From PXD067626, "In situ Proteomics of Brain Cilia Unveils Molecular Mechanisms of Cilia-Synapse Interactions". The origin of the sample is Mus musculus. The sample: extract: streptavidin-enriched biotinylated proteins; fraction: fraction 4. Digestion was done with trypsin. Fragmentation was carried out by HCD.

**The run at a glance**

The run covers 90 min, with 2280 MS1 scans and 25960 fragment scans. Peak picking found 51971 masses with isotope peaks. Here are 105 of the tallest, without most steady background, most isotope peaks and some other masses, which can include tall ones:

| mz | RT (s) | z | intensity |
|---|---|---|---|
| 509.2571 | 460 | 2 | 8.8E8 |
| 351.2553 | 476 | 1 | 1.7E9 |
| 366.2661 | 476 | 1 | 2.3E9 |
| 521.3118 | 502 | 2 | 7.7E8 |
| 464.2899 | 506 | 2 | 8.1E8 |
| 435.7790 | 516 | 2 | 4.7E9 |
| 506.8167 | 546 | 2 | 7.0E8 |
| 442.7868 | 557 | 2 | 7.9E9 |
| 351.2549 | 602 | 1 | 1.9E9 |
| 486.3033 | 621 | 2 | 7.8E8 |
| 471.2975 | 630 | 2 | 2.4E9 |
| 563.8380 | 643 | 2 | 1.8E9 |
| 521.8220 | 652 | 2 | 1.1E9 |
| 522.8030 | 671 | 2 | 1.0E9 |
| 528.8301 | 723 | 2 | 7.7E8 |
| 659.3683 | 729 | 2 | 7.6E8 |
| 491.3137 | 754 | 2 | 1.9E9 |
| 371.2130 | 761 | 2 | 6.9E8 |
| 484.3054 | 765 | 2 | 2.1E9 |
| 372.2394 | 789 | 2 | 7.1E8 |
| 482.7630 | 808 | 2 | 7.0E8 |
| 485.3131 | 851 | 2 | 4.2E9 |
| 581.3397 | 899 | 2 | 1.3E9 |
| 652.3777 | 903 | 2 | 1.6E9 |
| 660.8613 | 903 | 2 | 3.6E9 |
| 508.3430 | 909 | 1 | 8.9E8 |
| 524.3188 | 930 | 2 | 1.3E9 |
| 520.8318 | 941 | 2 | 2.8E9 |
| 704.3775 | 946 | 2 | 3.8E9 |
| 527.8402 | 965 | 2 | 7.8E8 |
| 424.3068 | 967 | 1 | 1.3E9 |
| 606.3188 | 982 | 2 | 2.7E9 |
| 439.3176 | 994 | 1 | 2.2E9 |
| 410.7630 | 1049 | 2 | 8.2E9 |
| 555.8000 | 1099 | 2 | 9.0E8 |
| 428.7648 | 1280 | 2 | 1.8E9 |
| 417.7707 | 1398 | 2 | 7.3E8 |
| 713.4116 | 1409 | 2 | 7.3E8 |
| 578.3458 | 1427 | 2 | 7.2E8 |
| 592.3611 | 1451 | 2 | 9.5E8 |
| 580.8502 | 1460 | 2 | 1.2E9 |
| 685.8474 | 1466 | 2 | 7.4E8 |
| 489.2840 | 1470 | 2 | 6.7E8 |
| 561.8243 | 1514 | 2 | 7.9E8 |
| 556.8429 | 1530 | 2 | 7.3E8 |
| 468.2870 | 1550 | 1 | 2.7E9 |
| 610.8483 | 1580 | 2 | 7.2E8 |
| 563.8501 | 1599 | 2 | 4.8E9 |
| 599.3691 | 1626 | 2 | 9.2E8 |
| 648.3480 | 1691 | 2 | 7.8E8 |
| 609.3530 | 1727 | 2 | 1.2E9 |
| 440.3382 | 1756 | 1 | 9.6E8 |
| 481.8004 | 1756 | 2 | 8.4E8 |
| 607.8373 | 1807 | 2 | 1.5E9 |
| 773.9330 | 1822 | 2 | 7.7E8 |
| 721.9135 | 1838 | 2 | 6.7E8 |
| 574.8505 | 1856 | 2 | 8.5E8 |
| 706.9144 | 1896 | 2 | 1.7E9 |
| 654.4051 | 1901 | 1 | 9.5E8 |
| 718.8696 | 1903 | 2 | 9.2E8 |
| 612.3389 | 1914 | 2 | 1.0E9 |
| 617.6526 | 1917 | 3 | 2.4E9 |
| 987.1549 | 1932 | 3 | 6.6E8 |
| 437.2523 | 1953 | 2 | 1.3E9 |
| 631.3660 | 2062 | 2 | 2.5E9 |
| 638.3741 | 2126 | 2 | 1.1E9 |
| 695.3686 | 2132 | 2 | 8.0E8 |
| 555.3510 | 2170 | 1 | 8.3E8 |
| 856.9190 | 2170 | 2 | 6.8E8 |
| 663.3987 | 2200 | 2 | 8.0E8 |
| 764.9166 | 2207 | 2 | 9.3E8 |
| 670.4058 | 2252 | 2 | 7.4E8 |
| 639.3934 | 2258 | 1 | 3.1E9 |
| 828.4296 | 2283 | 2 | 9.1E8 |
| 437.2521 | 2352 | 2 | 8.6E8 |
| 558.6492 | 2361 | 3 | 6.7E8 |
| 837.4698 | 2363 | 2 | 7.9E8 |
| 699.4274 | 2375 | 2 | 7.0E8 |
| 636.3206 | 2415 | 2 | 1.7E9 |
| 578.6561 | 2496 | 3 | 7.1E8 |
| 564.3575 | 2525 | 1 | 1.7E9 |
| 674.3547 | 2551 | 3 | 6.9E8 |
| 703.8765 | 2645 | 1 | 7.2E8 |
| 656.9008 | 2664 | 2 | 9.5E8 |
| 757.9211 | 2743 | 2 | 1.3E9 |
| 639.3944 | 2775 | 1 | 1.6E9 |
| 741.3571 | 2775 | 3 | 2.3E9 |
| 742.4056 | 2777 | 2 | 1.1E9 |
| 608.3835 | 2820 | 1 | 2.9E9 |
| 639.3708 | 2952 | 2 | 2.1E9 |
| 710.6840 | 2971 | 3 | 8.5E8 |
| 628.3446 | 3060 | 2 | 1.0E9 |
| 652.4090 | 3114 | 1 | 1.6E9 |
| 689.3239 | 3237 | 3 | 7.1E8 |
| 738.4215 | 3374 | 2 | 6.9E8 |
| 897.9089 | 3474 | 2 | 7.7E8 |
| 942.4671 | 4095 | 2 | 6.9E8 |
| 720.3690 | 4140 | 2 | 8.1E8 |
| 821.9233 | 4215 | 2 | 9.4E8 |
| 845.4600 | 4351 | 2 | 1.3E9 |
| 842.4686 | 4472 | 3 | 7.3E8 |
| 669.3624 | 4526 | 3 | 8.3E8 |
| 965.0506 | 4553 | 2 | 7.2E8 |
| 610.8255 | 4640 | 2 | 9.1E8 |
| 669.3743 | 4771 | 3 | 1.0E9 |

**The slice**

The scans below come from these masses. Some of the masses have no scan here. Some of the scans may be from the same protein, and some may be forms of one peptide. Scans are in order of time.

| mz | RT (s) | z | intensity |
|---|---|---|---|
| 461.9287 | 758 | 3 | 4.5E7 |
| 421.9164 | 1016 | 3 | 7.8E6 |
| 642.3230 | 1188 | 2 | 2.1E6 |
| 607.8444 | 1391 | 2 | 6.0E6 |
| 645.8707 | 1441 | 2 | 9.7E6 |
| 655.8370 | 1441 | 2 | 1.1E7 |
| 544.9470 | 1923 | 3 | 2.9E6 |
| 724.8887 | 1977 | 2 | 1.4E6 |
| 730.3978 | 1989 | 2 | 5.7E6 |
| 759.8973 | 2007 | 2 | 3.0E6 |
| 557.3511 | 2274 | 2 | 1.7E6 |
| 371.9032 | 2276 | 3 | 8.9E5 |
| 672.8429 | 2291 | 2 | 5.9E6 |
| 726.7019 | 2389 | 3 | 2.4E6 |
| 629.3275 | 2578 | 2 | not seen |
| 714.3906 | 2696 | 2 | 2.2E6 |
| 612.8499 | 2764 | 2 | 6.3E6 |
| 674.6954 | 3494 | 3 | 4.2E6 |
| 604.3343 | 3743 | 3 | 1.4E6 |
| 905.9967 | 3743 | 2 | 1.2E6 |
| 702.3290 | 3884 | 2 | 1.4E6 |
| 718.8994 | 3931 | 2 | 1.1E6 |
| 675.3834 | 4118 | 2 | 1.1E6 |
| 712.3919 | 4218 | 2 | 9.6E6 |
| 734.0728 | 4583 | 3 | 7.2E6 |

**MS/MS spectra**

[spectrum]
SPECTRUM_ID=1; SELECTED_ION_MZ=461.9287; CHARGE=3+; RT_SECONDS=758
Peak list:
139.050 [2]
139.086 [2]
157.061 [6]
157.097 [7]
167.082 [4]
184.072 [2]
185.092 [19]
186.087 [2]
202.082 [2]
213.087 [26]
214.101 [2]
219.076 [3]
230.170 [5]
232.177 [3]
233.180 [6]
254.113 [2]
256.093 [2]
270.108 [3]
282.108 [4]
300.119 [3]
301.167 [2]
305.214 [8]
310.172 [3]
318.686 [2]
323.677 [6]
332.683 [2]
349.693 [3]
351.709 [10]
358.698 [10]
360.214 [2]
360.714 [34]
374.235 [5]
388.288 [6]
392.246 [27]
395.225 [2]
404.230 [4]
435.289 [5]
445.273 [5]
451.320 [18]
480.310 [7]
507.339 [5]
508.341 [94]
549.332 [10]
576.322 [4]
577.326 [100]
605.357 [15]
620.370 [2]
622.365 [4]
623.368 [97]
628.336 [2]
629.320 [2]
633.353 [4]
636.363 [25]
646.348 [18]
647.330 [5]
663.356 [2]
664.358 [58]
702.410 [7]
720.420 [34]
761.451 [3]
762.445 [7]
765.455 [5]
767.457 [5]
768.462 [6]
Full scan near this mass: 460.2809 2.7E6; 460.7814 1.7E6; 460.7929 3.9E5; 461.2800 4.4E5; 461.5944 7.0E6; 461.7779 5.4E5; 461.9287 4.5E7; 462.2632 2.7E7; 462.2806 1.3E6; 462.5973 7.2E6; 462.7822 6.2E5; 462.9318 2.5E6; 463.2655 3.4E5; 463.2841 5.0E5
Interpretation: (tmtpro)-SANSPDGK(tmtpro) [very strong, 99%]
Annotated peaks:
157.10 → internal SP-CO
167.08 → internal SP-H2O
184.07 → internal NS-H2O
185.09 → internal SP
186.09 → internal AN
202.08 → internal NS
213.09 → internal PD
270.11 → internal PDG
282.11 → internal SPD-H2O
300.12 → internal SPD
305.21 → whole tag
351.71 → y(4)-H2O++
360.71 → y(4)++
392.25 → b(1)
395.23 → y(5)-H2O++
404.23 → y(5)++
435.29 → a(2)
445.27 → b(2)-H2O
451.32 → y(1)
508.34 → y(2)
549.33 → a(3)
577.33 → b(3)
605.36 → y(3)-H2O
623.37 → y(3)
636.36 → a(4)
646.35 → b(4)-H2O
647.33 → b(4)-NH3
664.36 → b(4)
702.41 → y(4)-H2O
720.42 → y(4)

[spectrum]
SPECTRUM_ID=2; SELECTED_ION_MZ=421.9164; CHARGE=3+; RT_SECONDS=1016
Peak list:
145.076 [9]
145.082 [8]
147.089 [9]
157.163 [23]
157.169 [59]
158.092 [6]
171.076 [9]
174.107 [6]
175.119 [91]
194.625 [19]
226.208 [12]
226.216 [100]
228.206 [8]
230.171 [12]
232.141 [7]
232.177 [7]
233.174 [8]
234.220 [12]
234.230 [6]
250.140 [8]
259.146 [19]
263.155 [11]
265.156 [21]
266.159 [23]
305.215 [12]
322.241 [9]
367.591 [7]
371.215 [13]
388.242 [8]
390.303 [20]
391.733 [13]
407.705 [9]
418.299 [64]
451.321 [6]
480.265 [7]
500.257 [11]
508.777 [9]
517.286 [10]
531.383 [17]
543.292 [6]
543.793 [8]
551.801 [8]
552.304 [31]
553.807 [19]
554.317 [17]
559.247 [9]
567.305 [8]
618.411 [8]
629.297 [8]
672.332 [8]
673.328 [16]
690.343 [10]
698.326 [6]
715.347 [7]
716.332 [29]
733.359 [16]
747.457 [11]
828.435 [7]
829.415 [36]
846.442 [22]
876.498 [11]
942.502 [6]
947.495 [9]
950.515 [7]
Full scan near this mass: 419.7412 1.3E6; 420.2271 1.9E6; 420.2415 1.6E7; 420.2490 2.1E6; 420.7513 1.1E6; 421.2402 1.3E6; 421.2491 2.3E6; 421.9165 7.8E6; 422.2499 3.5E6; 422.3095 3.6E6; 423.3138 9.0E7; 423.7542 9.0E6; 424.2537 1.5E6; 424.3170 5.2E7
Interpretation: (tmtpro)-ILSEEGRR [very strong, 98%]
Annotated peaks:
158.09 → y(1)-NH3
175.12 → y(1)
194.63 → y(3)++
250.14 → y(4)-H2O++
259.15 → y(4)++
305.22 → whole tag
371.22 → y(3)-NH3
388.24 → y(3)
390.30 → a(1)
418.30 → b(1)
500.26 → y(4)-NH3
517.29 → y(4)
531.38 → b(2)
618.41 → b(3)
629.30 → y(5)-NH3
715.35 → y(6)-H2O
716.33 → y(6)-NH3
733.36 → y(6)
747.46 → b(4)
828.44 → y(7)-H2O
829.42 → y(7)-NH3
846.44 → y(7)
876.50 → b(5)

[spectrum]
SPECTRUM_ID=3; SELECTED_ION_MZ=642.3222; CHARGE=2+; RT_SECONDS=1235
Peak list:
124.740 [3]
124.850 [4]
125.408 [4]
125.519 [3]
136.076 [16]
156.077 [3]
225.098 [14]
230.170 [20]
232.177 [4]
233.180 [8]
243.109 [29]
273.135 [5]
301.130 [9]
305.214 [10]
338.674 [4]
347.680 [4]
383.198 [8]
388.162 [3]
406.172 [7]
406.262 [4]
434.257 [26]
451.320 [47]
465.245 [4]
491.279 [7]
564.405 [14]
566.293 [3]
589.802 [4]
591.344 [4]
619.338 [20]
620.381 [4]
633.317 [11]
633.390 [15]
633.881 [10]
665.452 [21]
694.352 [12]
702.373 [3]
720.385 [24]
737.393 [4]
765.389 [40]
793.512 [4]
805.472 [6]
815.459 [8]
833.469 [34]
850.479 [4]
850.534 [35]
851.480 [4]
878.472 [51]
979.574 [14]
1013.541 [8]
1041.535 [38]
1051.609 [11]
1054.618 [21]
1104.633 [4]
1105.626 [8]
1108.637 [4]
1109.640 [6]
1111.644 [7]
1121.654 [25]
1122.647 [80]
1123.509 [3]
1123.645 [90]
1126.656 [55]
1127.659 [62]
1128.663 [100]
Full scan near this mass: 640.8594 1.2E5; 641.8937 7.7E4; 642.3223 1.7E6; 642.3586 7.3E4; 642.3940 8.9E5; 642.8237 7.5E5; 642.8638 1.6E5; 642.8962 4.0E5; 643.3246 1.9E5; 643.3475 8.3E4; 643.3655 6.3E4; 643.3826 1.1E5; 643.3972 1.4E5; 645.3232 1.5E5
Interpretation: (tmtpro)-C(cam)TQALYHS [very strong, 99%]
Annotated peaks:
136.08 → immonium Y
225.10 → y(2)-H2O
243.11 → y(2)
305.21 → whole tag
388.16 → y(3)-H2O
406.17 → y(3)
465.25 → b(1)
566.29 → b(2)
589.80 → b(7)++
633.32 → precursor-H2O++
694.35 → b(3)
737.39 → a(4)
765.39 → b(4)
850.48 → a(5)
878.47 → b(5)
1013.54 → a(6)
1041.54 → b(6)

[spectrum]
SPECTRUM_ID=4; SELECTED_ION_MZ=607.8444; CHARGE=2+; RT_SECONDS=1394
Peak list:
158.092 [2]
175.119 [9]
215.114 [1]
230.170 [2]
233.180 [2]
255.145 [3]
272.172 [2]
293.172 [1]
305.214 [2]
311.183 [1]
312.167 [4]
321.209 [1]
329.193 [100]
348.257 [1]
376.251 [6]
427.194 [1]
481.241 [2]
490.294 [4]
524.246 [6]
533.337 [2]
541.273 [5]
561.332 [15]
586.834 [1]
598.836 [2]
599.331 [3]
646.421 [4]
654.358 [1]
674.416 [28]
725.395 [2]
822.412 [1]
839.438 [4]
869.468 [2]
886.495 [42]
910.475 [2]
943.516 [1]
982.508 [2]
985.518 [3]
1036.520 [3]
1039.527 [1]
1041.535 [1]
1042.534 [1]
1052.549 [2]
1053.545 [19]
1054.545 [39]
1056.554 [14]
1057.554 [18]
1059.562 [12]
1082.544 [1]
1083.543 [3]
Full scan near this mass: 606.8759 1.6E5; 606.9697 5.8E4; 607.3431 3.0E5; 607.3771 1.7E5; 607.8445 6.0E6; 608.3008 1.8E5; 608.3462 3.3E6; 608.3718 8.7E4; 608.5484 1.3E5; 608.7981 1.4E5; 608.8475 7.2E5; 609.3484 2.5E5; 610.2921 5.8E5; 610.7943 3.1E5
Interpretation: (tmtpro)-ANAIPDGPR [very strong, 99%]
Annotated peaks:
158.09 → y(1)-NH3
175.12 → y(1)
255.15 → y(2)-NH3
272.17 → y(2)
305.21 → whole tag
311.18 → y(3)-H2O
312.17 → y(3)-NH3
329.19 → y(3)
348.26 → a(1)
376.25 → b(1)
427.19 → y(4)-NH3
490.29 → b(2)
524.25 → y(5)-NH3
533.34 → a(3)
541.27 → y(5)
561.33 → b(3)
598.84 → precursor-H2O++
599.33 → precursor-NH3++
646.42 → a(4)
654.36 → y(6)
674.42 → b(4)
725.40 → y(7)
822.41 → y(8)-NH3
839.44 → y(8)
869.47 → b(6)-NH3
886.50 → b(6)
943.52 → b(7)

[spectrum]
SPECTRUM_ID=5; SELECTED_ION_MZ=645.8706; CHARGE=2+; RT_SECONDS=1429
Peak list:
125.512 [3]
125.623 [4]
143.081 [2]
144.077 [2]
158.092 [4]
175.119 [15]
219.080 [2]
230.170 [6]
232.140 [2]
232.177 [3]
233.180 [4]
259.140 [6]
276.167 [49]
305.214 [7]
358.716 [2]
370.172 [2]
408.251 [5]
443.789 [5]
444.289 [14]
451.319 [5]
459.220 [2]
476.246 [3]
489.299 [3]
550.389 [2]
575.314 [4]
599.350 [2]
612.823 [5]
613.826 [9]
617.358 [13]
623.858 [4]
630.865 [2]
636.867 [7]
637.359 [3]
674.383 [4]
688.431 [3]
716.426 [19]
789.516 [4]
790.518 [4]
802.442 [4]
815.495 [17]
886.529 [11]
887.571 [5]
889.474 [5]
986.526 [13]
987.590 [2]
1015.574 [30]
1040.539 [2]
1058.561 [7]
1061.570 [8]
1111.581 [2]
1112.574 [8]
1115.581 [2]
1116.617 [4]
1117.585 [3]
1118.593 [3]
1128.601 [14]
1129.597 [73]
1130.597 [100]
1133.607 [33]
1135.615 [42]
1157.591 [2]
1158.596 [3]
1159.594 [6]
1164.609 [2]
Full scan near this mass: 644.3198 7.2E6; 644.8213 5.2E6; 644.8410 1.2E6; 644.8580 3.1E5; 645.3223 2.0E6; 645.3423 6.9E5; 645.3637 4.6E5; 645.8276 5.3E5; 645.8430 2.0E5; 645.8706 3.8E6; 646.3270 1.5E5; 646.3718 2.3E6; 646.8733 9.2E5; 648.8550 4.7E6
Interpretation: (tmtpro)-PSQVVAETR [very strong, 99%]
Annotated peaks:
158.09 → y(1)-NH3
175.12 → y(1)
259.14 → y(2)-NH3
276.17 → y(2)
305.21 → whole tag
459.22 → y(4)-NH3
476.25 → y(4)
489.30 → b(2)
575.31 → y(5)
599.35 → b(3)-H2O
617.36 → b(3)
636.87 → precursor-H2O++
637.36 → precursor-NH3++
674.38 → y(6)
688.43 → a(4)
716.43 → b(4)
802.44 → y(7)
815.50 → b(5)
886.53 → b(6)
889.47 → y(8)
1015.57 → b(7)
1116.62 → b(8)

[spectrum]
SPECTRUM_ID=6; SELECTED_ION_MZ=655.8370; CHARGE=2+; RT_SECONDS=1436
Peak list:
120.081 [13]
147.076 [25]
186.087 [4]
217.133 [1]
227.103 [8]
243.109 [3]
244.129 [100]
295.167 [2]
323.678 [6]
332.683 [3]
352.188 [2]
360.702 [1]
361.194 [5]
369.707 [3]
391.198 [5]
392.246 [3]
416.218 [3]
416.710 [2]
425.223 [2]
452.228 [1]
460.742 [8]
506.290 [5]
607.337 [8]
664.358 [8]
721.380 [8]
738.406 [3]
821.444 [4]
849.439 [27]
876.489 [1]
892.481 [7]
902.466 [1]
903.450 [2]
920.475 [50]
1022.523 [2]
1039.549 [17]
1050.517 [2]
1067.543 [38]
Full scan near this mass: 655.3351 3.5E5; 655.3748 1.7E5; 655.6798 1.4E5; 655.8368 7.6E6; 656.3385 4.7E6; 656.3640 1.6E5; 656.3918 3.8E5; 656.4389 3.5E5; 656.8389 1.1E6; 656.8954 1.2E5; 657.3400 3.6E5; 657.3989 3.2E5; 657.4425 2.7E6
Interpretation: (tmtpro)-SNTGGQAFPQ [very strong, 99%]
Annotated peaks:
120.08 → immonium F
147.08 → y(1)
186.09 → internal GQ
227.10 → y(2)-NH3
243.11 → internal GGQ
244.13 → y(2)
391.20 → y(3)
392.25 → b(1)
506.29 → b(2)
607.34 → b(3)
664.36 → b(4)
721.38 → b(5)
821.44 → a(6)
849.44 → b(6)
892.48 → a(7)
902.47 → b(7)-H2O
903.45 → b(7)-NH3
920.48 → b(7)
1039.55 → a(8)
1050.52 → b(8)-NH3
1067.54 → b(8)

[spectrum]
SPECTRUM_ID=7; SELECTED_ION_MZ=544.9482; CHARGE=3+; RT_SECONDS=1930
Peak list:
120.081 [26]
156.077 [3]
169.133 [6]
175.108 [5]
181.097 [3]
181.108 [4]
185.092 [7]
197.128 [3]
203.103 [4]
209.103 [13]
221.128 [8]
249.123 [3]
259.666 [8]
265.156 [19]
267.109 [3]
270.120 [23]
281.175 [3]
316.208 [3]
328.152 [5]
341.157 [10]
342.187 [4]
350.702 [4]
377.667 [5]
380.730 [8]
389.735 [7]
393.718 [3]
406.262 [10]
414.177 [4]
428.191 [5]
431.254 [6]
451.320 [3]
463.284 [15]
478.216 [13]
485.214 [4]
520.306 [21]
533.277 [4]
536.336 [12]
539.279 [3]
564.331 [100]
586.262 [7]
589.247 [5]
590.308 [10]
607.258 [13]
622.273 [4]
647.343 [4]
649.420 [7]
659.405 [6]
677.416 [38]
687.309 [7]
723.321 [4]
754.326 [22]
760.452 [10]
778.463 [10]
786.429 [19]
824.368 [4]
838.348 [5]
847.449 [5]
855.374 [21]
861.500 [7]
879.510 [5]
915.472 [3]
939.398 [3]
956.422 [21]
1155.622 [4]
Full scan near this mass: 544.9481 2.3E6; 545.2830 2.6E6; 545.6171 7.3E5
Interpretation: (tmtpro)-TGTITTFEHAHN [very strong, 99%]
Annotated peaks:
120.08 → immonium F
175.11 → internal TT-CO
181.11 → internal HA-CO
185.09 → internal TT-H2O
203.10 → internal TT
209.10 → internal HA
221.13 → internal TF-CO
249.12 → internal TF
267.11 → internal EH
270.12 → y(2)
341.16 → y(3)
377.67 → y(6)++
406.26 → b(1)
414.18 → internal FEH
428.19 → y(7)++
463.28 → b(2)
478.22 → y(4)
485.21 → internal FEHA
536.34 → a(3)
564.33 → b(3)
589.25 → y(5)-H2O
607.26 → y(5)
649.42 → a(4)
659.41 → b(4)-H2O
677.42 → b(4)
754.33 → y(6)
760.45 → b(5)-H2O
778.46 → b(5)
838.35 → y(7)-NH3
855.37 → y(7)
861.50 → b(6)-H2O
879.51 → b(6)
939.40 → y(8)-NH3
956.42 → y(8)
1155.62 → b(8)

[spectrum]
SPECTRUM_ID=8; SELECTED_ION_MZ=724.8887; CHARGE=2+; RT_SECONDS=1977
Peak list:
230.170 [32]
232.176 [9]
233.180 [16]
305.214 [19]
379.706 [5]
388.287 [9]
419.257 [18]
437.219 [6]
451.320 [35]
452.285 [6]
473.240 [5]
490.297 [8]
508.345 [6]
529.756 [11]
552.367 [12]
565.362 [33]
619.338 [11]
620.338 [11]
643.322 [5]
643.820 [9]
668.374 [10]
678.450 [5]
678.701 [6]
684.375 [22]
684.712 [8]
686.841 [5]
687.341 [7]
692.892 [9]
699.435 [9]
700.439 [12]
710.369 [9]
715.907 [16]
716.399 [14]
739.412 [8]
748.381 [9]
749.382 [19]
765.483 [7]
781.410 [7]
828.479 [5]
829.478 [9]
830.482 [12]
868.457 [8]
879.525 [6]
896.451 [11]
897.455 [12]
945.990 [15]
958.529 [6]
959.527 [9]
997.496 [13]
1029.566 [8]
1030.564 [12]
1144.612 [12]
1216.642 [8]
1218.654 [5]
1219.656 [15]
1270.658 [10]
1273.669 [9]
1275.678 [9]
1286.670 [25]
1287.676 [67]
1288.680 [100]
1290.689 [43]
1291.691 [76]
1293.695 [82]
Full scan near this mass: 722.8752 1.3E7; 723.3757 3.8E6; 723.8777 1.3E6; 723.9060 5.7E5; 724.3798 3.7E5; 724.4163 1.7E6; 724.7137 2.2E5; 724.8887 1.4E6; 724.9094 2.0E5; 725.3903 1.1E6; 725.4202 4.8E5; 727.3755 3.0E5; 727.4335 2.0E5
Interpretation: (tmtpro)-FEEAC(cam)GK(tmtpro) [strong, 90%]
Annotated peaks:
305.21 → whole tag
451.32 → y(1)
452.29 → b(1)
508.35 → y(2)
668.37 → y(3)
710.37 → b(3)
739.41 → y(4)
781.41 → b(4)
868.46 → y(5)
997.50 → y(6)
Another precursor seems to contribute: (tmtpro)-NAEEFTK(tmtpro), charge 2, m/z 723.91; its peaks: b(2) 490.30, y(2) 552.37, b(3) 619.34, y(3) 699.44, b(4) 748.38, y(4) 828.48

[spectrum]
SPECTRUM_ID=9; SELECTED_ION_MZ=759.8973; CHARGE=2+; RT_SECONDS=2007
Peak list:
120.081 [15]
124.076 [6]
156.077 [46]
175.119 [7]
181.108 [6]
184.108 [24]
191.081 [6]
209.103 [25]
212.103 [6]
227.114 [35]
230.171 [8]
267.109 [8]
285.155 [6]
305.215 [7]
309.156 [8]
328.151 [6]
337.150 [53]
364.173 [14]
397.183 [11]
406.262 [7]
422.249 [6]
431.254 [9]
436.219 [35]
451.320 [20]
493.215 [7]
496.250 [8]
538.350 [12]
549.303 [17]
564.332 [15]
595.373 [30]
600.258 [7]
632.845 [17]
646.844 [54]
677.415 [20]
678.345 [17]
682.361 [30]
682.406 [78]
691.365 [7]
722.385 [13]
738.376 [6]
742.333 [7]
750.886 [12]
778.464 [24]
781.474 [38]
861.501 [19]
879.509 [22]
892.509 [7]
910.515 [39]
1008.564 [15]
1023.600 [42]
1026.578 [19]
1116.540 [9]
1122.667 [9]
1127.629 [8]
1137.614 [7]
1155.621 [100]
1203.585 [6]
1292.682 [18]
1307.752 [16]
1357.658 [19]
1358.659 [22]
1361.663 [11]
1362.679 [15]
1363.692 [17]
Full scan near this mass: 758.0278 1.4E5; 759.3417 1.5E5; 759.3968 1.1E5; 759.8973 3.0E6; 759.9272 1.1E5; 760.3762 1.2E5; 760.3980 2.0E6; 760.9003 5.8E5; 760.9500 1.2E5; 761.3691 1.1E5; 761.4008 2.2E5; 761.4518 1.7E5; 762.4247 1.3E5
Compared with scan 7, this peptide measures about 114.04 Da lighter. The peaks in common include that scan's b(1), b(3), b(4), b(5), b(6) and b(8). Moved by the same mass: that scan's y(2) to 156.08 (y(1) here), y(3) to 227.11 (y(2) here), y(4) to 364.17 (y(3) here), y(5) to 493.22 (y(4) here).
Interpretation: (tmtpro)-TGTITTFEHAH [very strong, 99%]
Annotated peaks:
120.08 → immonium F
156.08 → y(1)
209.10 → y(2)-H2O
227.11 → y(2)
267.11 → internal EH
305.22 → whole tag
364.17 → y(3)
406.26 → b(1)
493.22 → y(4)
564.33 → b(3)
646.84 → b(9)++
677.42 → b(4)
682.36 → b(10)++
750.89 → precursor-H2O++
778.46 → b(5)
861.50 → b(6)-H2O
879.51 → b(6)
1008.56 → b(7)-H2O
1026.58 → b(7)
1127.63 → a(8)
1137.61 → b(8)-H2O
1155.62 → b(8)
1292.68 → b(9)

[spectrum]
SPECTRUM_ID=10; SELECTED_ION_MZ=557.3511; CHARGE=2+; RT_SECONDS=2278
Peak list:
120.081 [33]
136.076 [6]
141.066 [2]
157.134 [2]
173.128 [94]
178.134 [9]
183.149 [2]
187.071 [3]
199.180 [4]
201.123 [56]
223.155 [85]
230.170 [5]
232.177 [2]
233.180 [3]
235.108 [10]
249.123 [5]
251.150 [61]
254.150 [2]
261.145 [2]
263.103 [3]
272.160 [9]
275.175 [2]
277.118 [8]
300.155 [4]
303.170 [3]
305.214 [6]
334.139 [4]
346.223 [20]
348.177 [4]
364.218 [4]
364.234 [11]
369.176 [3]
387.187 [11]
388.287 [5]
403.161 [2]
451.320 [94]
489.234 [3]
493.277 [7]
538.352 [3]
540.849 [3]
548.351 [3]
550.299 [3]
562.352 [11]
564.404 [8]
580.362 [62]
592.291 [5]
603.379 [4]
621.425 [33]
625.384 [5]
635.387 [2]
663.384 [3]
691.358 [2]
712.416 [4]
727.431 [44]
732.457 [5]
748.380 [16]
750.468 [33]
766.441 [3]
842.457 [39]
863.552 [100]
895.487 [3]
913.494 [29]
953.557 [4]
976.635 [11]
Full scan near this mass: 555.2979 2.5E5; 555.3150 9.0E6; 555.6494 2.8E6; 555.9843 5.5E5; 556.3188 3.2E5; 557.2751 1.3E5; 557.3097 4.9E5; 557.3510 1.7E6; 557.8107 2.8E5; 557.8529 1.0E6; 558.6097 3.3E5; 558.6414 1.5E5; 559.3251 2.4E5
Interpretation: HIIEGLK(tmtpro) [very strong, 99%]
Annotated peaks:
187.07 → internal EG
223.16 → a(2)
251.15 → b(2)
300.16 → internal IEG
305.21 → whole tag
346.22 → b(3)-H2O
364.23 → b(3)
451.32 → y(1)
493.28 → b(4)
548.35 → precursor-H2O++
550.30 → b(5)
564.40 → y(2)
621.43 → y(3)
635.39 → a(6)
663.38 → b(6)
732.46 → y(4)-H2O
750.47 → y(4)
863.55 → y(5)
976.64 → y(6)

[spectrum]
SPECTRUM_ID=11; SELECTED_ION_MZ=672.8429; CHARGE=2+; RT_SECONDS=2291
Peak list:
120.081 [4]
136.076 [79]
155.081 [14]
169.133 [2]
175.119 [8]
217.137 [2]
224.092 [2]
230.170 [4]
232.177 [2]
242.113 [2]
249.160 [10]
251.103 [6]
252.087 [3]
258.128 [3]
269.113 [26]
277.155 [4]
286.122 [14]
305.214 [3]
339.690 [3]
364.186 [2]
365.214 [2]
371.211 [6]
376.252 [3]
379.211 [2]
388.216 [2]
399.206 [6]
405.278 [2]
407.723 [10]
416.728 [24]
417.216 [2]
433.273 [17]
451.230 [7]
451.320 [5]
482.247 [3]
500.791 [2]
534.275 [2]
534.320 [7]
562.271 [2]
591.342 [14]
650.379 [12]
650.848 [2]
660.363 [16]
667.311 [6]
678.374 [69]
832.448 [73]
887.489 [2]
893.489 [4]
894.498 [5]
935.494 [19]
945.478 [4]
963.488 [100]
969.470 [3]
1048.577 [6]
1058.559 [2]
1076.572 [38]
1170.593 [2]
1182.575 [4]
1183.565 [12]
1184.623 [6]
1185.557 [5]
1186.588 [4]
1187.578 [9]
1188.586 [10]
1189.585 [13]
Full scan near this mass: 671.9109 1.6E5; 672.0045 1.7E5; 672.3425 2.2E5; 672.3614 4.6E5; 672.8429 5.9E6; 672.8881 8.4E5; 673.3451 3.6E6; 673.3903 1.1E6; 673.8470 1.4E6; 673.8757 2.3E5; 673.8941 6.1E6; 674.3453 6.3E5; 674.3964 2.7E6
Interpretation: (tmtpro)-QTGSPGMIYS [very strong, 99%]
Annotated peaks:
136.08 → immonium Y
155.08 → internal PG
242.11 → internal GSP
249.16 → internal IY-CO
251.10 → y(2)-H2O
269.11 → y(2)
277.16 → internal IY
286.12 → internal PGM
305.21 → whole tag
364.19 → y(3)-H2O
399.21 → internal PGMI
405.28 → a(1)
433.27 → b(1)
534.32 → b(2)
562.27 → internal PGMIY
591.34 → b(3)
650.38 → a(4)
660.36 → b(4)-H2O
667.31 → y(6)
678.37 → b(4)
832.45 → b(6)
935.49 → a(7)
945.48 → b(7)-H2O
963.49 → b(7)
1048.58 → a(8)
1058.56 → b(8)-H2O
1076.57 → b(8)

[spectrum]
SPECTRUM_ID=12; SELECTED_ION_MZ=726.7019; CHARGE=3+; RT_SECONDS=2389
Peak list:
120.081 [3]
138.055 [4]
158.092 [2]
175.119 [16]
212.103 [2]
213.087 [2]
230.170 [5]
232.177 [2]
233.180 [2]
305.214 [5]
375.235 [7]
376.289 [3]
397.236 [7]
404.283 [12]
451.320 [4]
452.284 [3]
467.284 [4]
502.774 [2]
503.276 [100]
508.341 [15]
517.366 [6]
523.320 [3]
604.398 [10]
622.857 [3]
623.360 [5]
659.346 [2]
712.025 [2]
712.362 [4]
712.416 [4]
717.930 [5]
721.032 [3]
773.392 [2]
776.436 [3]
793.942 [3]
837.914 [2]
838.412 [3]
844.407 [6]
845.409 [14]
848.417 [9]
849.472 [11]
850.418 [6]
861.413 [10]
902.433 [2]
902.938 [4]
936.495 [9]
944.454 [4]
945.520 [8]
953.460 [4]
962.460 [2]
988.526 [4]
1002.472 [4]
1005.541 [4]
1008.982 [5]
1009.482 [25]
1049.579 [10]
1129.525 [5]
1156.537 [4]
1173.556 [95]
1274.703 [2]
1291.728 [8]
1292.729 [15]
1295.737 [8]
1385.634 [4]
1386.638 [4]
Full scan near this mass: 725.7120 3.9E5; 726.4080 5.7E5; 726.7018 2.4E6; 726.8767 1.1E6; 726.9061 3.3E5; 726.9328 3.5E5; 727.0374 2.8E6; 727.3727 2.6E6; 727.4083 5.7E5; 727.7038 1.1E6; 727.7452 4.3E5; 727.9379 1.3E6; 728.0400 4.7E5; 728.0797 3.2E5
Interpretation: (tmtpro)-FANRPDPNTPMEETVR [very strong, 99%]
Annotated peaks:
120.08 → immonium F
158.09 → y(1)-NH3
175.12 → y(1)
212.10 → internal PN
213.09 → internal PD
305.21 → whole tag
375.24 → y(3)
397.24 → b(4)++
452.28 → b(1)
503.28 → b(6)++
523.32 → b(2)
659.35 → b(9)++
721.03 → precursor-NH3+++
773.39 → b(11)++
776.44 → b(4)-NH3
837.91 → b(12)++
838.41 → b(12)++ isotope
861.41 → y(7)
902.43 → b(13)++
902.94 → b(13)++ isotope
944.45 → y(8)-H2O
962.46 → y(8)
1005.54 → b(6)
1156.54 → y(10)-NH3
1173.56 → y(10)
1385.63 → y(12)
1386.64 → y(12) isotope

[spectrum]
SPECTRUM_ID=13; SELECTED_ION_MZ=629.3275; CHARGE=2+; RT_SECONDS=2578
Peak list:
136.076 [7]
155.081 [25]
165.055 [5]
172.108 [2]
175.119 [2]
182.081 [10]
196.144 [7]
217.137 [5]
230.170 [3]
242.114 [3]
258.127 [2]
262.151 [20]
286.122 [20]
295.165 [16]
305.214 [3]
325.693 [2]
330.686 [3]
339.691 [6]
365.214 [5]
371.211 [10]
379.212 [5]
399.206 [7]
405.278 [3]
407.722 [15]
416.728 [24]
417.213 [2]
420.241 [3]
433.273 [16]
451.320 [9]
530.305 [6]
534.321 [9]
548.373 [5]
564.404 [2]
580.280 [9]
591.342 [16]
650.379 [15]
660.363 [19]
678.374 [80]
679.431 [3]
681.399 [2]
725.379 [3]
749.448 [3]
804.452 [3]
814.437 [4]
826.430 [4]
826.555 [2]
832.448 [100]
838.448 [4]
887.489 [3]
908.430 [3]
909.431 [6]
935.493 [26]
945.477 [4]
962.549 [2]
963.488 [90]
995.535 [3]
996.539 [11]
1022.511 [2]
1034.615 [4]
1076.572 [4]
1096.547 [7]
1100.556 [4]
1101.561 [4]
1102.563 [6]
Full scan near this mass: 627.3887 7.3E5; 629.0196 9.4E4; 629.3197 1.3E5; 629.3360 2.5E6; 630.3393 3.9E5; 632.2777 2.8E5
Relative to scan 11, this peptide measures about 87.03 Da lighter. Shared peaks include that scan's b(1), b(2), b(3), b(4), b(6), b(7) and b(8). Moved by the same mass: that scan's y(2) to 182.08 (y(1) here), y(6) to 580.28 (y(5) here).
Interpretation: (tmtpro)-QTGSPGMIY [very strong, 99%]
Annotated peaks:
136.08 → immonium Y
155.08 → internal PG
182.08 → y(1)
242.11 → internal GSP
286.12 → internal PGM
295.17 → y(2)
305.21 → whole tag
399.21 → internal PGMI
405.28 → a(1)
433.27 → b(1)
534.32 → b(2)
580.28 → y(5)
591.34 → b(3)
650.38 → a(4)
660.36 → b(4)-H2O
678.37 → b(4)
804.45 → a(6)
814.44 → b(6)-H2O
832.45 → b(6)
935.49 → a(7)
945.48 → b(7)-H2O
963.49 → b(7)
1076.57 → b(8)

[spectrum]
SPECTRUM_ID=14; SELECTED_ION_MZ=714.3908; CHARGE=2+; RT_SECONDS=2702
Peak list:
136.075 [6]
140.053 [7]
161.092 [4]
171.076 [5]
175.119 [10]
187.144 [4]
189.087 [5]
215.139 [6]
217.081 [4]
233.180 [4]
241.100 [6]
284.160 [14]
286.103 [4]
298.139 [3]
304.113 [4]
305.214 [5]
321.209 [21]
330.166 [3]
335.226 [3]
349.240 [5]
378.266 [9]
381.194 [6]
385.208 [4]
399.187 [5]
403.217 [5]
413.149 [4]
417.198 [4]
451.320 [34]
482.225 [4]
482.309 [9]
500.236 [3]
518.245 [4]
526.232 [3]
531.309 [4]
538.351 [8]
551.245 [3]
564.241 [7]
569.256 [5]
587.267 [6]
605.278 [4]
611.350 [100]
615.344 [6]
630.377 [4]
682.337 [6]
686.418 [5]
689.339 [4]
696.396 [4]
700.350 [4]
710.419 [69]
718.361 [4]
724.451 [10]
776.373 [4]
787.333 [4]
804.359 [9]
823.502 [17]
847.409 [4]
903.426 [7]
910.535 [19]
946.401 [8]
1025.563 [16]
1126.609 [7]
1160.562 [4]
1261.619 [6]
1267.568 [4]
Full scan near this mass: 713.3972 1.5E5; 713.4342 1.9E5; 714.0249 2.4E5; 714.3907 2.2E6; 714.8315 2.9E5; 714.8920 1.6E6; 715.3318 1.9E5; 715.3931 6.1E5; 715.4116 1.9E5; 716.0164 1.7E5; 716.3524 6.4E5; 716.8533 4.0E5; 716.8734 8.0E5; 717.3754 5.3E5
Interpretation: STLTDSLVC(cam)K(tmtpro) [very strong, 99%]
Annotated peaks:
161.09 → a(2)
171.08 → b(2)-H2O
187.14 → internal TL-CO
189.09 → b(2)
215.14 → internal TL
217.08 → internal TD
284.16 → b(3)-H2O
286.10 → internal TDS-H2O
304.11 → internal TDS
305.21 → whole tag
330.17 → internal LTD
385.21 → b(4)-H2O
403.22 → b(4)
417.20 → internal LTDS
451.32 → y(1)
500.24 → b(5)-H2O
518.25 → b(5)
587.27 → b(6)-H2O
605.28 → b(6)
611.35 → y(2)
700.35 → b(7)-H2O
710.42 → y(3)
718.36 → b(7)
823.50 → y(4)
910.54 → y(5)
1025.56 → y(6)
1126.61 → y(7)

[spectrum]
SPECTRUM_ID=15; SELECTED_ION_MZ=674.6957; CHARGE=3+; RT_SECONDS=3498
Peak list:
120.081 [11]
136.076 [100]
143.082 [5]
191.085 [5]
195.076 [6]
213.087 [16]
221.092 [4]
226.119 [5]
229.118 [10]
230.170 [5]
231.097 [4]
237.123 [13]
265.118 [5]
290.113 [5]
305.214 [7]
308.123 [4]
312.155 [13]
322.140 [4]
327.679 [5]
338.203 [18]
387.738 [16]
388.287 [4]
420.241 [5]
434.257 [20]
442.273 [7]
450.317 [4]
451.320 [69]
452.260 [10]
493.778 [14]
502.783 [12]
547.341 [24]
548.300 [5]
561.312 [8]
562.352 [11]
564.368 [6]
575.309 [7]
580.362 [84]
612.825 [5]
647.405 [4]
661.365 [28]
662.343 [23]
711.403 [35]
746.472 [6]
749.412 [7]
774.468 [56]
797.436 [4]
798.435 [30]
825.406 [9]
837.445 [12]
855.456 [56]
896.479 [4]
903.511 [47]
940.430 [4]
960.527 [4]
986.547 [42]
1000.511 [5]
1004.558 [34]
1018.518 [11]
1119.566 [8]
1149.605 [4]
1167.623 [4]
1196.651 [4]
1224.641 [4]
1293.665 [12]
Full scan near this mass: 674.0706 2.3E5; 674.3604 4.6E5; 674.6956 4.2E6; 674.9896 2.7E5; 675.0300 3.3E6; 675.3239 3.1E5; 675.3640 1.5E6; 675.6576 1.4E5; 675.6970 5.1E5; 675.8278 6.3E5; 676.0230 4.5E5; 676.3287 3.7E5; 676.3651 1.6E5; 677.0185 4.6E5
Interpretation: (tmtpro)-ELQVETYGSMEK(tmtpro) [very strong, 99%]
Annotated peaks:
136.08 → immonium Y
213.09 → internal ET-H2O
221.09 → internal YG
229.12 → internal VE
231.10 → internal ET
237.12 → internal TY-CO
265.12 → internal TY
290.11 → internal YGS-H2O
305.21 → whole tag
308.12 → internal YGS
322.14 → internal TYG
434.26 → b(1)
451.32 → y(1)
547.34 → b(2)
562.35 → y(2)-H2O
580.36 → y(2)
647.41 → a(3)
711.40 → y(3)
746.47 → a(4)
774.47 → b(4)
798.44 → y(4)
837.45 → y(5)-H2O
855.46 → y(5)
903.51 → b(5)
986.55 → b(6)-H2O
1000.51 → y(6)-H2O
1004.56 → b(6)
1018.52 → y(6)
1119.57 → y(7)
1149.61 → b(7)-H2O
1167.62 → b(7)
1196.65 → a(8)
1224.64 → b(8)
1293.67 → b(9)-H2O

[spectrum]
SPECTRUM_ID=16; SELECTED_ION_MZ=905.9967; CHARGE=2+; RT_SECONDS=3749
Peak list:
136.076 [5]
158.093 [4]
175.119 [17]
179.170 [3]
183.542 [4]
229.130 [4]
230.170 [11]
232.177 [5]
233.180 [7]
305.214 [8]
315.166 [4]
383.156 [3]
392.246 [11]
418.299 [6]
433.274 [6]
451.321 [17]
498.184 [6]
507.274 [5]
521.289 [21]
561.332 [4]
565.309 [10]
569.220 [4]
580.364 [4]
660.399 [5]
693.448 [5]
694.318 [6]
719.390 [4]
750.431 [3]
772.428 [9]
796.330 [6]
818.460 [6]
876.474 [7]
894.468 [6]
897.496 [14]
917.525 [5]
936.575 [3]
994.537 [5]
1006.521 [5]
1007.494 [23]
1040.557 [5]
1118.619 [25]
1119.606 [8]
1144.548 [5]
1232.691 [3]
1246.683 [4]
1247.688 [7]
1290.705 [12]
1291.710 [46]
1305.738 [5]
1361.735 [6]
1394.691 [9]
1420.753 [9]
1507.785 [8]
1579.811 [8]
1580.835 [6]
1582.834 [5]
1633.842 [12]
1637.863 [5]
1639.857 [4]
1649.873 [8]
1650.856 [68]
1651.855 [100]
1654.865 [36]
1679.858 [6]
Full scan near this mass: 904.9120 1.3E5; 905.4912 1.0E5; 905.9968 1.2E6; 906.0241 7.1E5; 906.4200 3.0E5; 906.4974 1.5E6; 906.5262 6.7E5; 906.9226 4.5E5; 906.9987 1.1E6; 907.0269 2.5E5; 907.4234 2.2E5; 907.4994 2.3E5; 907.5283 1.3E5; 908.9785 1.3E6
Interpretation: (tmtpro)-SEPTVVSLEYGVAR [very strong, 99%]
Annotated peaks:
136.08 → immonium Y
158.09 → y(1)-NH3
175.12 → y(1)
229.13 → y(2)-NH3
305.21 → whole tag
392.25 → b(1)
521.29 → b(2)
565.31 → y(5)
719.39 → b(4)
818.46 → b(5)
894.47 → y(8)
917.53 → b(6)
1246.68 → b(9)
1290.71 → y(12)

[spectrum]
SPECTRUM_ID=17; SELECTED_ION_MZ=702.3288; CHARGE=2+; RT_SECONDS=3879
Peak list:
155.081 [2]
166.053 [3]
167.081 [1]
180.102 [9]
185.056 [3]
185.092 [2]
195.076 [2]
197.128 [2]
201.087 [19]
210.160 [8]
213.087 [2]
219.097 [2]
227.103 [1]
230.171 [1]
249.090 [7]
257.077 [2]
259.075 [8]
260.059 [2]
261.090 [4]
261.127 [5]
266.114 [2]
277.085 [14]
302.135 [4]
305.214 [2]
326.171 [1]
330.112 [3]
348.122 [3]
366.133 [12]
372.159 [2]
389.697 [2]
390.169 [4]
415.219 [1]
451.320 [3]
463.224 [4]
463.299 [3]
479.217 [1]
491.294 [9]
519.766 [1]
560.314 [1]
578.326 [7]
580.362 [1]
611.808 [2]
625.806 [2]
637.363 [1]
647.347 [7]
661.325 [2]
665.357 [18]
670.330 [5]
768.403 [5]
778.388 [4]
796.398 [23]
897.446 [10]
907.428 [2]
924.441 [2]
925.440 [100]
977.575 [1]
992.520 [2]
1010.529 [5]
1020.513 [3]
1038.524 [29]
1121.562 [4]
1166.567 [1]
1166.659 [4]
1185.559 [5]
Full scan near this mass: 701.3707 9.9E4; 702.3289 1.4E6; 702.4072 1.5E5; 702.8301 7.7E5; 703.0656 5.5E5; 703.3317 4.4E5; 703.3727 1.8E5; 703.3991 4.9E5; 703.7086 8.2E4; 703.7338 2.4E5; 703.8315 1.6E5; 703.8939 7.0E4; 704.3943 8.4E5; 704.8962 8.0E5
Interpretation: (tmtpro)-WSSMEIM(ox)EA [very strong, 99%]
Annotated peaks:
201.09 → y(2)-H2O
219.10 → y(2)
249.09 → internal M(ox)E-CO
259.08 → internal M(ox)E-H2O
261.09 → internal ME
261.13 → internal IM(ox)
277.09 → internal M(ox)E
302.14 → y(3)-CH4SO
305.21 → whole tag
348.12 → y(3)-H2O
366.13 → y(3)
372.16 → internal EIM(ox)-H2O
390.17 → internal EIM(ox)
415.22 → y(4)-CH4SO
463.30 → a(1)
479.22 → y(4)
491.29 → b(1)
560.31 → b(2)-H2O
578.33 → b(2)
637.36 → a(3)
647.35 → b(3)-H2O
665.36 → b(3)
670.33 → precursor-CH4SO++
768.40 → a(4)
778.39 → b(4)-H2O
796.40 → b(4)
897.45 → a(5)
907.43 → b(5)-H2O
925.44 → b(5)
1010.53 → a(6)
1020.51 → b(6)-H2O
1038.52 → b(6)
1121.56 → b(7)-CH4SO
1185.56 → b(7)

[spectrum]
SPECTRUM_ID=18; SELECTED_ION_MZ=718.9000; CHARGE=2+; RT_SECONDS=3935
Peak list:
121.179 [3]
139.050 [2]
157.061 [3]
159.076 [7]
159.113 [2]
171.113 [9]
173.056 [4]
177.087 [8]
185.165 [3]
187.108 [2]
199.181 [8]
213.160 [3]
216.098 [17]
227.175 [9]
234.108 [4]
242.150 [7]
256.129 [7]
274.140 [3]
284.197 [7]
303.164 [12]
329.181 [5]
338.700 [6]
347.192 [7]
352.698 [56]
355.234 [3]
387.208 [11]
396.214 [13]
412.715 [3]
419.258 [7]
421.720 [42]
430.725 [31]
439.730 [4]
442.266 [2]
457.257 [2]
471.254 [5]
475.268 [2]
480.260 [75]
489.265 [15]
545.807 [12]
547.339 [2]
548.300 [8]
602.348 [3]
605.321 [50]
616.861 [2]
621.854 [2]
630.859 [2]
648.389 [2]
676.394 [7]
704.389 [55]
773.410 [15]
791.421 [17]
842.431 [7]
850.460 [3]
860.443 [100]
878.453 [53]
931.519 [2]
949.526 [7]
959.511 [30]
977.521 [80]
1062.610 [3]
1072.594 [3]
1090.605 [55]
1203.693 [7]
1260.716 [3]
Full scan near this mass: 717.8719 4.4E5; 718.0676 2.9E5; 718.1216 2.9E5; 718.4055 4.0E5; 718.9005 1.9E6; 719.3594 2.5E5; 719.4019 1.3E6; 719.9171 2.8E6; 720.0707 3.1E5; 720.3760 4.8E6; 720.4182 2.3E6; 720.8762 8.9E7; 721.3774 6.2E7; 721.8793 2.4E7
Interpretation: (tmtpro)-NEGVSSVLLGAS [very strong, 99%]
Annotated peaks:
159.08 → y(2)-H2O
159.11 → internal VS-CO
171.11 → internal LG
177.09 → y(2)
185.17 → internal VL-CO
187.11 → internal VS
199.18 → internal LL-CO
213.16 → internal VL
216.10 → y(3)-H2O
227.18 → internal LL
234.11 → y(3)
242.15 → internal LGA
256.13 → internal VSS-H2O
274.14 → internal VSS
284.20 → internal LLG
329.18 → y(4)-H2O
347.19 → y(4)
355.23 → internal LLGA
419.26 → b(1)
442.27 → y(5)-H2O
548.30 → b(2)
605.32 → b(3)
676.39 → a(4)
704.39 → b(4)
773.41 → b(5)-H2O
791.42 → b(5)
850.46 → a(6)
860.44 → b(6)-H2O
878.45 → b(6)
949.53 → a(7)
959.51 → b(7)-H2O
977.52 → b(7)
1062.61 → a(8)
1072.59 → b(8)-H2O
1090.61 → b(8)
1203.69 → b(9)
1260.72 → b(10)

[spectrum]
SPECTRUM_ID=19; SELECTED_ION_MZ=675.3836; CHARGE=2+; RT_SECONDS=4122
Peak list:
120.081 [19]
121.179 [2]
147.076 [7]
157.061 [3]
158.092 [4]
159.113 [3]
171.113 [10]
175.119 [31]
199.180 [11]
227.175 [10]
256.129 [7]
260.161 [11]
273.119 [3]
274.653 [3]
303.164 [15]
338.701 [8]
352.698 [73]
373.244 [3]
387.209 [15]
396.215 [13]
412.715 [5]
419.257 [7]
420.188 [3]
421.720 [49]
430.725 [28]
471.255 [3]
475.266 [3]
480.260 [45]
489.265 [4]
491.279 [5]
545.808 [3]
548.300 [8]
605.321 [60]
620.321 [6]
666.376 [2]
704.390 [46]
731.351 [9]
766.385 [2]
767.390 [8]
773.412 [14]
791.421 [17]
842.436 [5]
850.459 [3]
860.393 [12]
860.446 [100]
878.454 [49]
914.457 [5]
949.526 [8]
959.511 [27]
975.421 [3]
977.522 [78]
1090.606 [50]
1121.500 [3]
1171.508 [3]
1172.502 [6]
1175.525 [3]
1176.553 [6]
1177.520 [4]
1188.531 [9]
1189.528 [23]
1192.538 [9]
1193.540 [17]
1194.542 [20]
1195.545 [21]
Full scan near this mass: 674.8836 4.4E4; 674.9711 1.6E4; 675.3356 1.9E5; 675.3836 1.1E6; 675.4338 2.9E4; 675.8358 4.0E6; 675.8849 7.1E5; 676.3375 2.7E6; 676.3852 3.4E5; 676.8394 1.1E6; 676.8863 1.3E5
Against scan 18, this peptide measures about 87.03 Da lighter. Recurring here: scan 18's b(1), b(2), b(3), b(4), b(5), b(6), b(7) and b(8). Shifted by that mass: scan 18's y(3) to 147.08 (y(2) here), y(4) to 260.16 (y(3) here).
Interpretation: (tmtpro)-NEGVSSVLLGA [very strong, 99%]
Annotated peaks:
147.08 → y(2)
171.11 → internal LG
199.18 → internal LL-CO
227.18 → internal LL
260.16 → y(3)
373.24 → y(4)
419.26 → b(1)
548.30 → b(2)
605.32 → b(3)
666.38 → precursor-H2O++
704.39 → b(4)
773.41 → b(5)-H2O
791.42 → b(5)
850.46 → a(6)
860.45 → b(6)-H2O
878.45 → b(6)
949.53 → a(7)
959.51 → b(7)-H2O
977.52 → b(7)
1090.61 → b(8)

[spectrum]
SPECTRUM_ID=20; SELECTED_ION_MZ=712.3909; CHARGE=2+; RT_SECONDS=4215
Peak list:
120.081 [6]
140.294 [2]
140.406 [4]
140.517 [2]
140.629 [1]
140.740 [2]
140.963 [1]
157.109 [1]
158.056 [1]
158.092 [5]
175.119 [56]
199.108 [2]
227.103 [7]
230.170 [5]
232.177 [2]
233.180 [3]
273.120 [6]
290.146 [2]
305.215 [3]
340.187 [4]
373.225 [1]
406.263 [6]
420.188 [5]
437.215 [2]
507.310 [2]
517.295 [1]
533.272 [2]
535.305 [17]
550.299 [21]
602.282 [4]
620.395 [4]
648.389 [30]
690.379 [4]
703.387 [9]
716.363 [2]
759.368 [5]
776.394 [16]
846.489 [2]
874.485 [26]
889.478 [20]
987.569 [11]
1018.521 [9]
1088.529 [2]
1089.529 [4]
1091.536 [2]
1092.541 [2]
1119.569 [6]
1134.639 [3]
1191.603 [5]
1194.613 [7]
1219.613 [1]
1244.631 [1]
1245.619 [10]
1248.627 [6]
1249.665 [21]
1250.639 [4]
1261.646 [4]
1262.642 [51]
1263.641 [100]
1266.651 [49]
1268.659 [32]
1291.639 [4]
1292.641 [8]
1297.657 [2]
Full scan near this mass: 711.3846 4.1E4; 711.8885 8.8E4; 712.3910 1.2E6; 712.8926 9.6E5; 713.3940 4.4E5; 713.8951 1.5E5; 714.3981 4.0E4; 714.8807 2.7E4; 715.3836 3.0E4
Interpretation: (tmtpro)-TELPELFDR [very strong, 99%]
Annotated peaks:
120.08 → immonium F
157.11 → y(1)-H2O
158.09 → y(1)-NH3
175.12 → y(1)
199.11 → internal PE-CO
227.10 → internal PE
273.12 → y(2)-NH3
290.15 → y(2)
305.22 → whole tag
340.19 → internal ELP
406.26 → b(1)
420.19 → y(3)-NH3
437.22 → y(3)
507.31 → a(2)
517.30 → b(2)-H2O
533.27 → y(4)-NH3
535.31 → b(2)
550.30 → y(4)
602.28 → internal PELFD
620.40 → a(3)
648.39 → b(3)
703.39 → precursor-H2O++
759.37 → y(6)-NH3
776.39 → y(6)
846.49 → a(5)
874.49 → b(5)
889.48 → y(7)
987.57 → b(6)
1018.52 → y(8)
1134.64 → b(7)
1249.67 → b(8)

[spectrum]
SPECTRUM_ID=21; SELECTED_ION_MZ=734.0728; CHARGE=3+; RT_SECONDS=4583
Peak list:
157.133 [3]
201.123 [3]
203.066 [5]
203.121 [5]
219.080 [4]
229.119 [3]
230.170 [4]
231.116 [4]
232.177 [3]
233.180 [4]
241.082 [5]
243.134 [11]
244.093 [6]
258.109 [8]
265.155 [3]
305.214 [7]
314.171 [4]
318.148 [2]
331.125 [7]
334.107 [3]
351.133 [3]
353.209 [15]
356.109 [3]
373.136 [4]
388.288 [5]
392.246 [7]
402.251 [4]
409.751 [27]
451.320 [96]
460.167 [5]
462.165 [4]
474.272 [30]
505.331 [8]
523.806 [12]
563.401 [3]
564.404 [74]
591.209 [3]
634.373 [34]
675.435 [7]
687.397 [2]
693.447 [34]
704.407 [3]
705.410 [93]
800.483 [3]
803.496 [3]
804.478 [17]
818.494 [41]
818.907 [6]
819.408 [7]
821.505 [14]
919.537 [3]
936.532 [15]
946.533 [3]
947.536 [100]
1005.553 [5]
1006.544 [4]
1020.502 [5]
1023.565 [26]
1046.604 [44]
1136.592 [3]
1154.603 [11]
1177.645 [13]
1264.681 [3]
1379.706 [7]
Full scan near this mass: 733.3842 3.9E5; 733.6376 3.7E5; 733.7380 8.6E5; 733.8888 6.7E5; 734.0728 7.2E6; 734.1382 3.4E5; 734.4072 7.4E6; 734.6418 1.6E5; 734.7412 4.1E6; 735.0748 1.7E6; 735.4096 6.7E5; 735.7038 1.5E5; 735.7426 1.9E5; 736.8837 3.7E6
Interpretation: (tmtpro)-SIEALEVMSDQELK(tmtpro) [very strong, 99%]
Annotated peaks:
201.12 → internal EV-CO
203.07 → internal SD
203.12 → internal VM-CO
219.08 → internal MS
229.12 → internal EV
231.12 → internal VM
243.13 → internal IE
244.09 → internal DQ
258.11 → internal QE
305.21 → whole tag
314.17 → internal IEA
318.15 → internal VMS
331.13 → internal SDQ
334.11 → internal MSD
373.14 → internal DQE
392.25 → b(1)
402.25 → y(4)-H2O++
451.32 → y(1)
460.17 → internal SDQE
462.17 → internal MSDQ
505.33 → b(2)
564.40 → y(2)
634.37 → b(3)
675.44 → y(3)-H2O
687.40 → b(4)-H2O
693.45 → y(3)
705.41 → b(4)
800.48 → b(5)-H2O
803.50 → y(4)-H2O
804.48 → y(4)-NH3
818.49 → b(5)
821.51 → y(4)
919.54 → a(6)
936.53 → y(5)
947.54 → b(6)
1005.55 → y(6)-H2O
1006.54 → y(6)-NH3
1023.57 → y(6)
1046.60 → b(7)
1136.59 → y(7)-H2O
1154.60 → y(7)
1177.65 → b(8)
1264.68 → b(9)
1379.71 → b(10)

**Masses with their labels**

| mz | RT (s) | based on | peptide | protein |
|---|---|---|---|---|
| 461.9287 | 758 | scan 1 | (tmtpro)-SANSPDGK(tmtpro) | Eef2 |
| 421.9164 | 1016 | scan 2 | (tmtpro)-ILSEEGRR | Kcnab2 |
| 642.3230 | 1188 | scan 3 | (tmtpro)-C(cam)TQALYHS | Yars2 |
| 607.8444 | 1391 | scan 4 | (tmtpro)-ANAIPDGPR | Yars2 |
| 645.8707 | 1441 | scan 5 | (tmtpro)-PSQVVAETR | Eef2 |
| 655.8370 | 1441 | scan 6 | (tmtpro)-SNTGGQAFPQ | Eef2 |
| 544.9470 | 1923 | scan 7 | (tmtpro)-TGTITTFEHAHN | Eef2 |
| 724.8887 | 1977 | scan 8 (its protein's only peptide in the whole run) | (tmtpro)-FEEAC(cam)GK(tmtpro) | Ralbp1 (rests on one peptide) |
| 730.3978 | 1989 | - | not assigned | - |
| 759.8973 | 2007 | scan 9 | (tmtpro)-TGTITTFEHAH | Eef2 |
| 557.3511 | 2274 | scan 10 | HIIEGLK(tmtpro) | Kcnab2 (or a close relative) |
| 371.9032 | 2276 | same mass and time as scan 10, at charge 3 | HIIEGLK(tmtpro) | Kcnab2 (or a close relative) |
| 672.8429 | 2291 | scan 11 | (tmtpro)-QTGSPGMIYS | Kcnab2 |
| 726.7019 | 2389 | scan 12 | (tmtpro)-FANRPDPNTPMEETVR | Kcnab2 |
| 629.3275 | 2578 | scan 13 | (tmtpro)-QTGSPGMIY | Kcnab2 |
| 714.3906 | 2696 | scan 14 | STLTDSLVC(cam)K(tmtpro) | Eef2 |
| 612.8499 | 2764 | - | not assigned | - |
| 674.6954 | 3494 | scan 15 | (tmtpro)-ELQVETYGSMEK(tmtpro) | Psmd12 |
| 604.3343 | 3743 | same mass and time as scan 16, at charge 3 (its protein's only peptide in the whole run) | (tmtpro)-SEPTVVSLEYGVAR | Mtmr6 (rests on one peptide) |
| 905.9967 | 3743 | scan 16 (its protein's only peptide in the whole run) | (tmtpro)-SEPTVVSLEYGVAR | Mtmr6 (rests on one peptide) |
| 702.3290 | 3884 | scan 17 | (tmtpro)-WSSMEIM(ox)EA | Kcnab2 |
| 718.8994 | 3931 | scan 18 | (tmtpro)-NEGVSSVLLGAS | Kcnab2 |
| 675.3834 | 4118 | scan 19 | (tmtpro)-NEGVSSVLLGA | Kcnab2 |
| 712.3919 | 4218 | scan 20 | (tmtpro)-TELPELFDR | Yars2 |
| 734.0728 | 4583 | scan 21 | (tmtpro)-SIEALEVMSDQELK(tmtpro) | Yars2 |

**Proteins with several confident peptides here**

- Scans 1, 5, 6, 7, 9 and 14: 6 peptides of Elongation factor 2 (Eef2, P58252). These scans cover residues 33-42, 276-283, 482-493, 802-811 and 831-839 of its 858 residues.
- Scans 2, 10, 11, 12, 13, 17, 18 and 19: 8 peptides of Voltage-gated potassium channel subunit beta-2 (Kcnab2, P62482). These scans cover residues 17-26, 135-141, 156-171, 190-198, 277-284 and 314-325 of its 367 residues. 1 of the peptides could also come from a close relative.
- Scans 3, 4, 20 and 21: 4 peptides of Tyrosine--tRNA ligase, mitochondrial (Yars2, Q8BYL4). These scans cover residues 53-61, 364-385 and 411-419 of its 472 residues.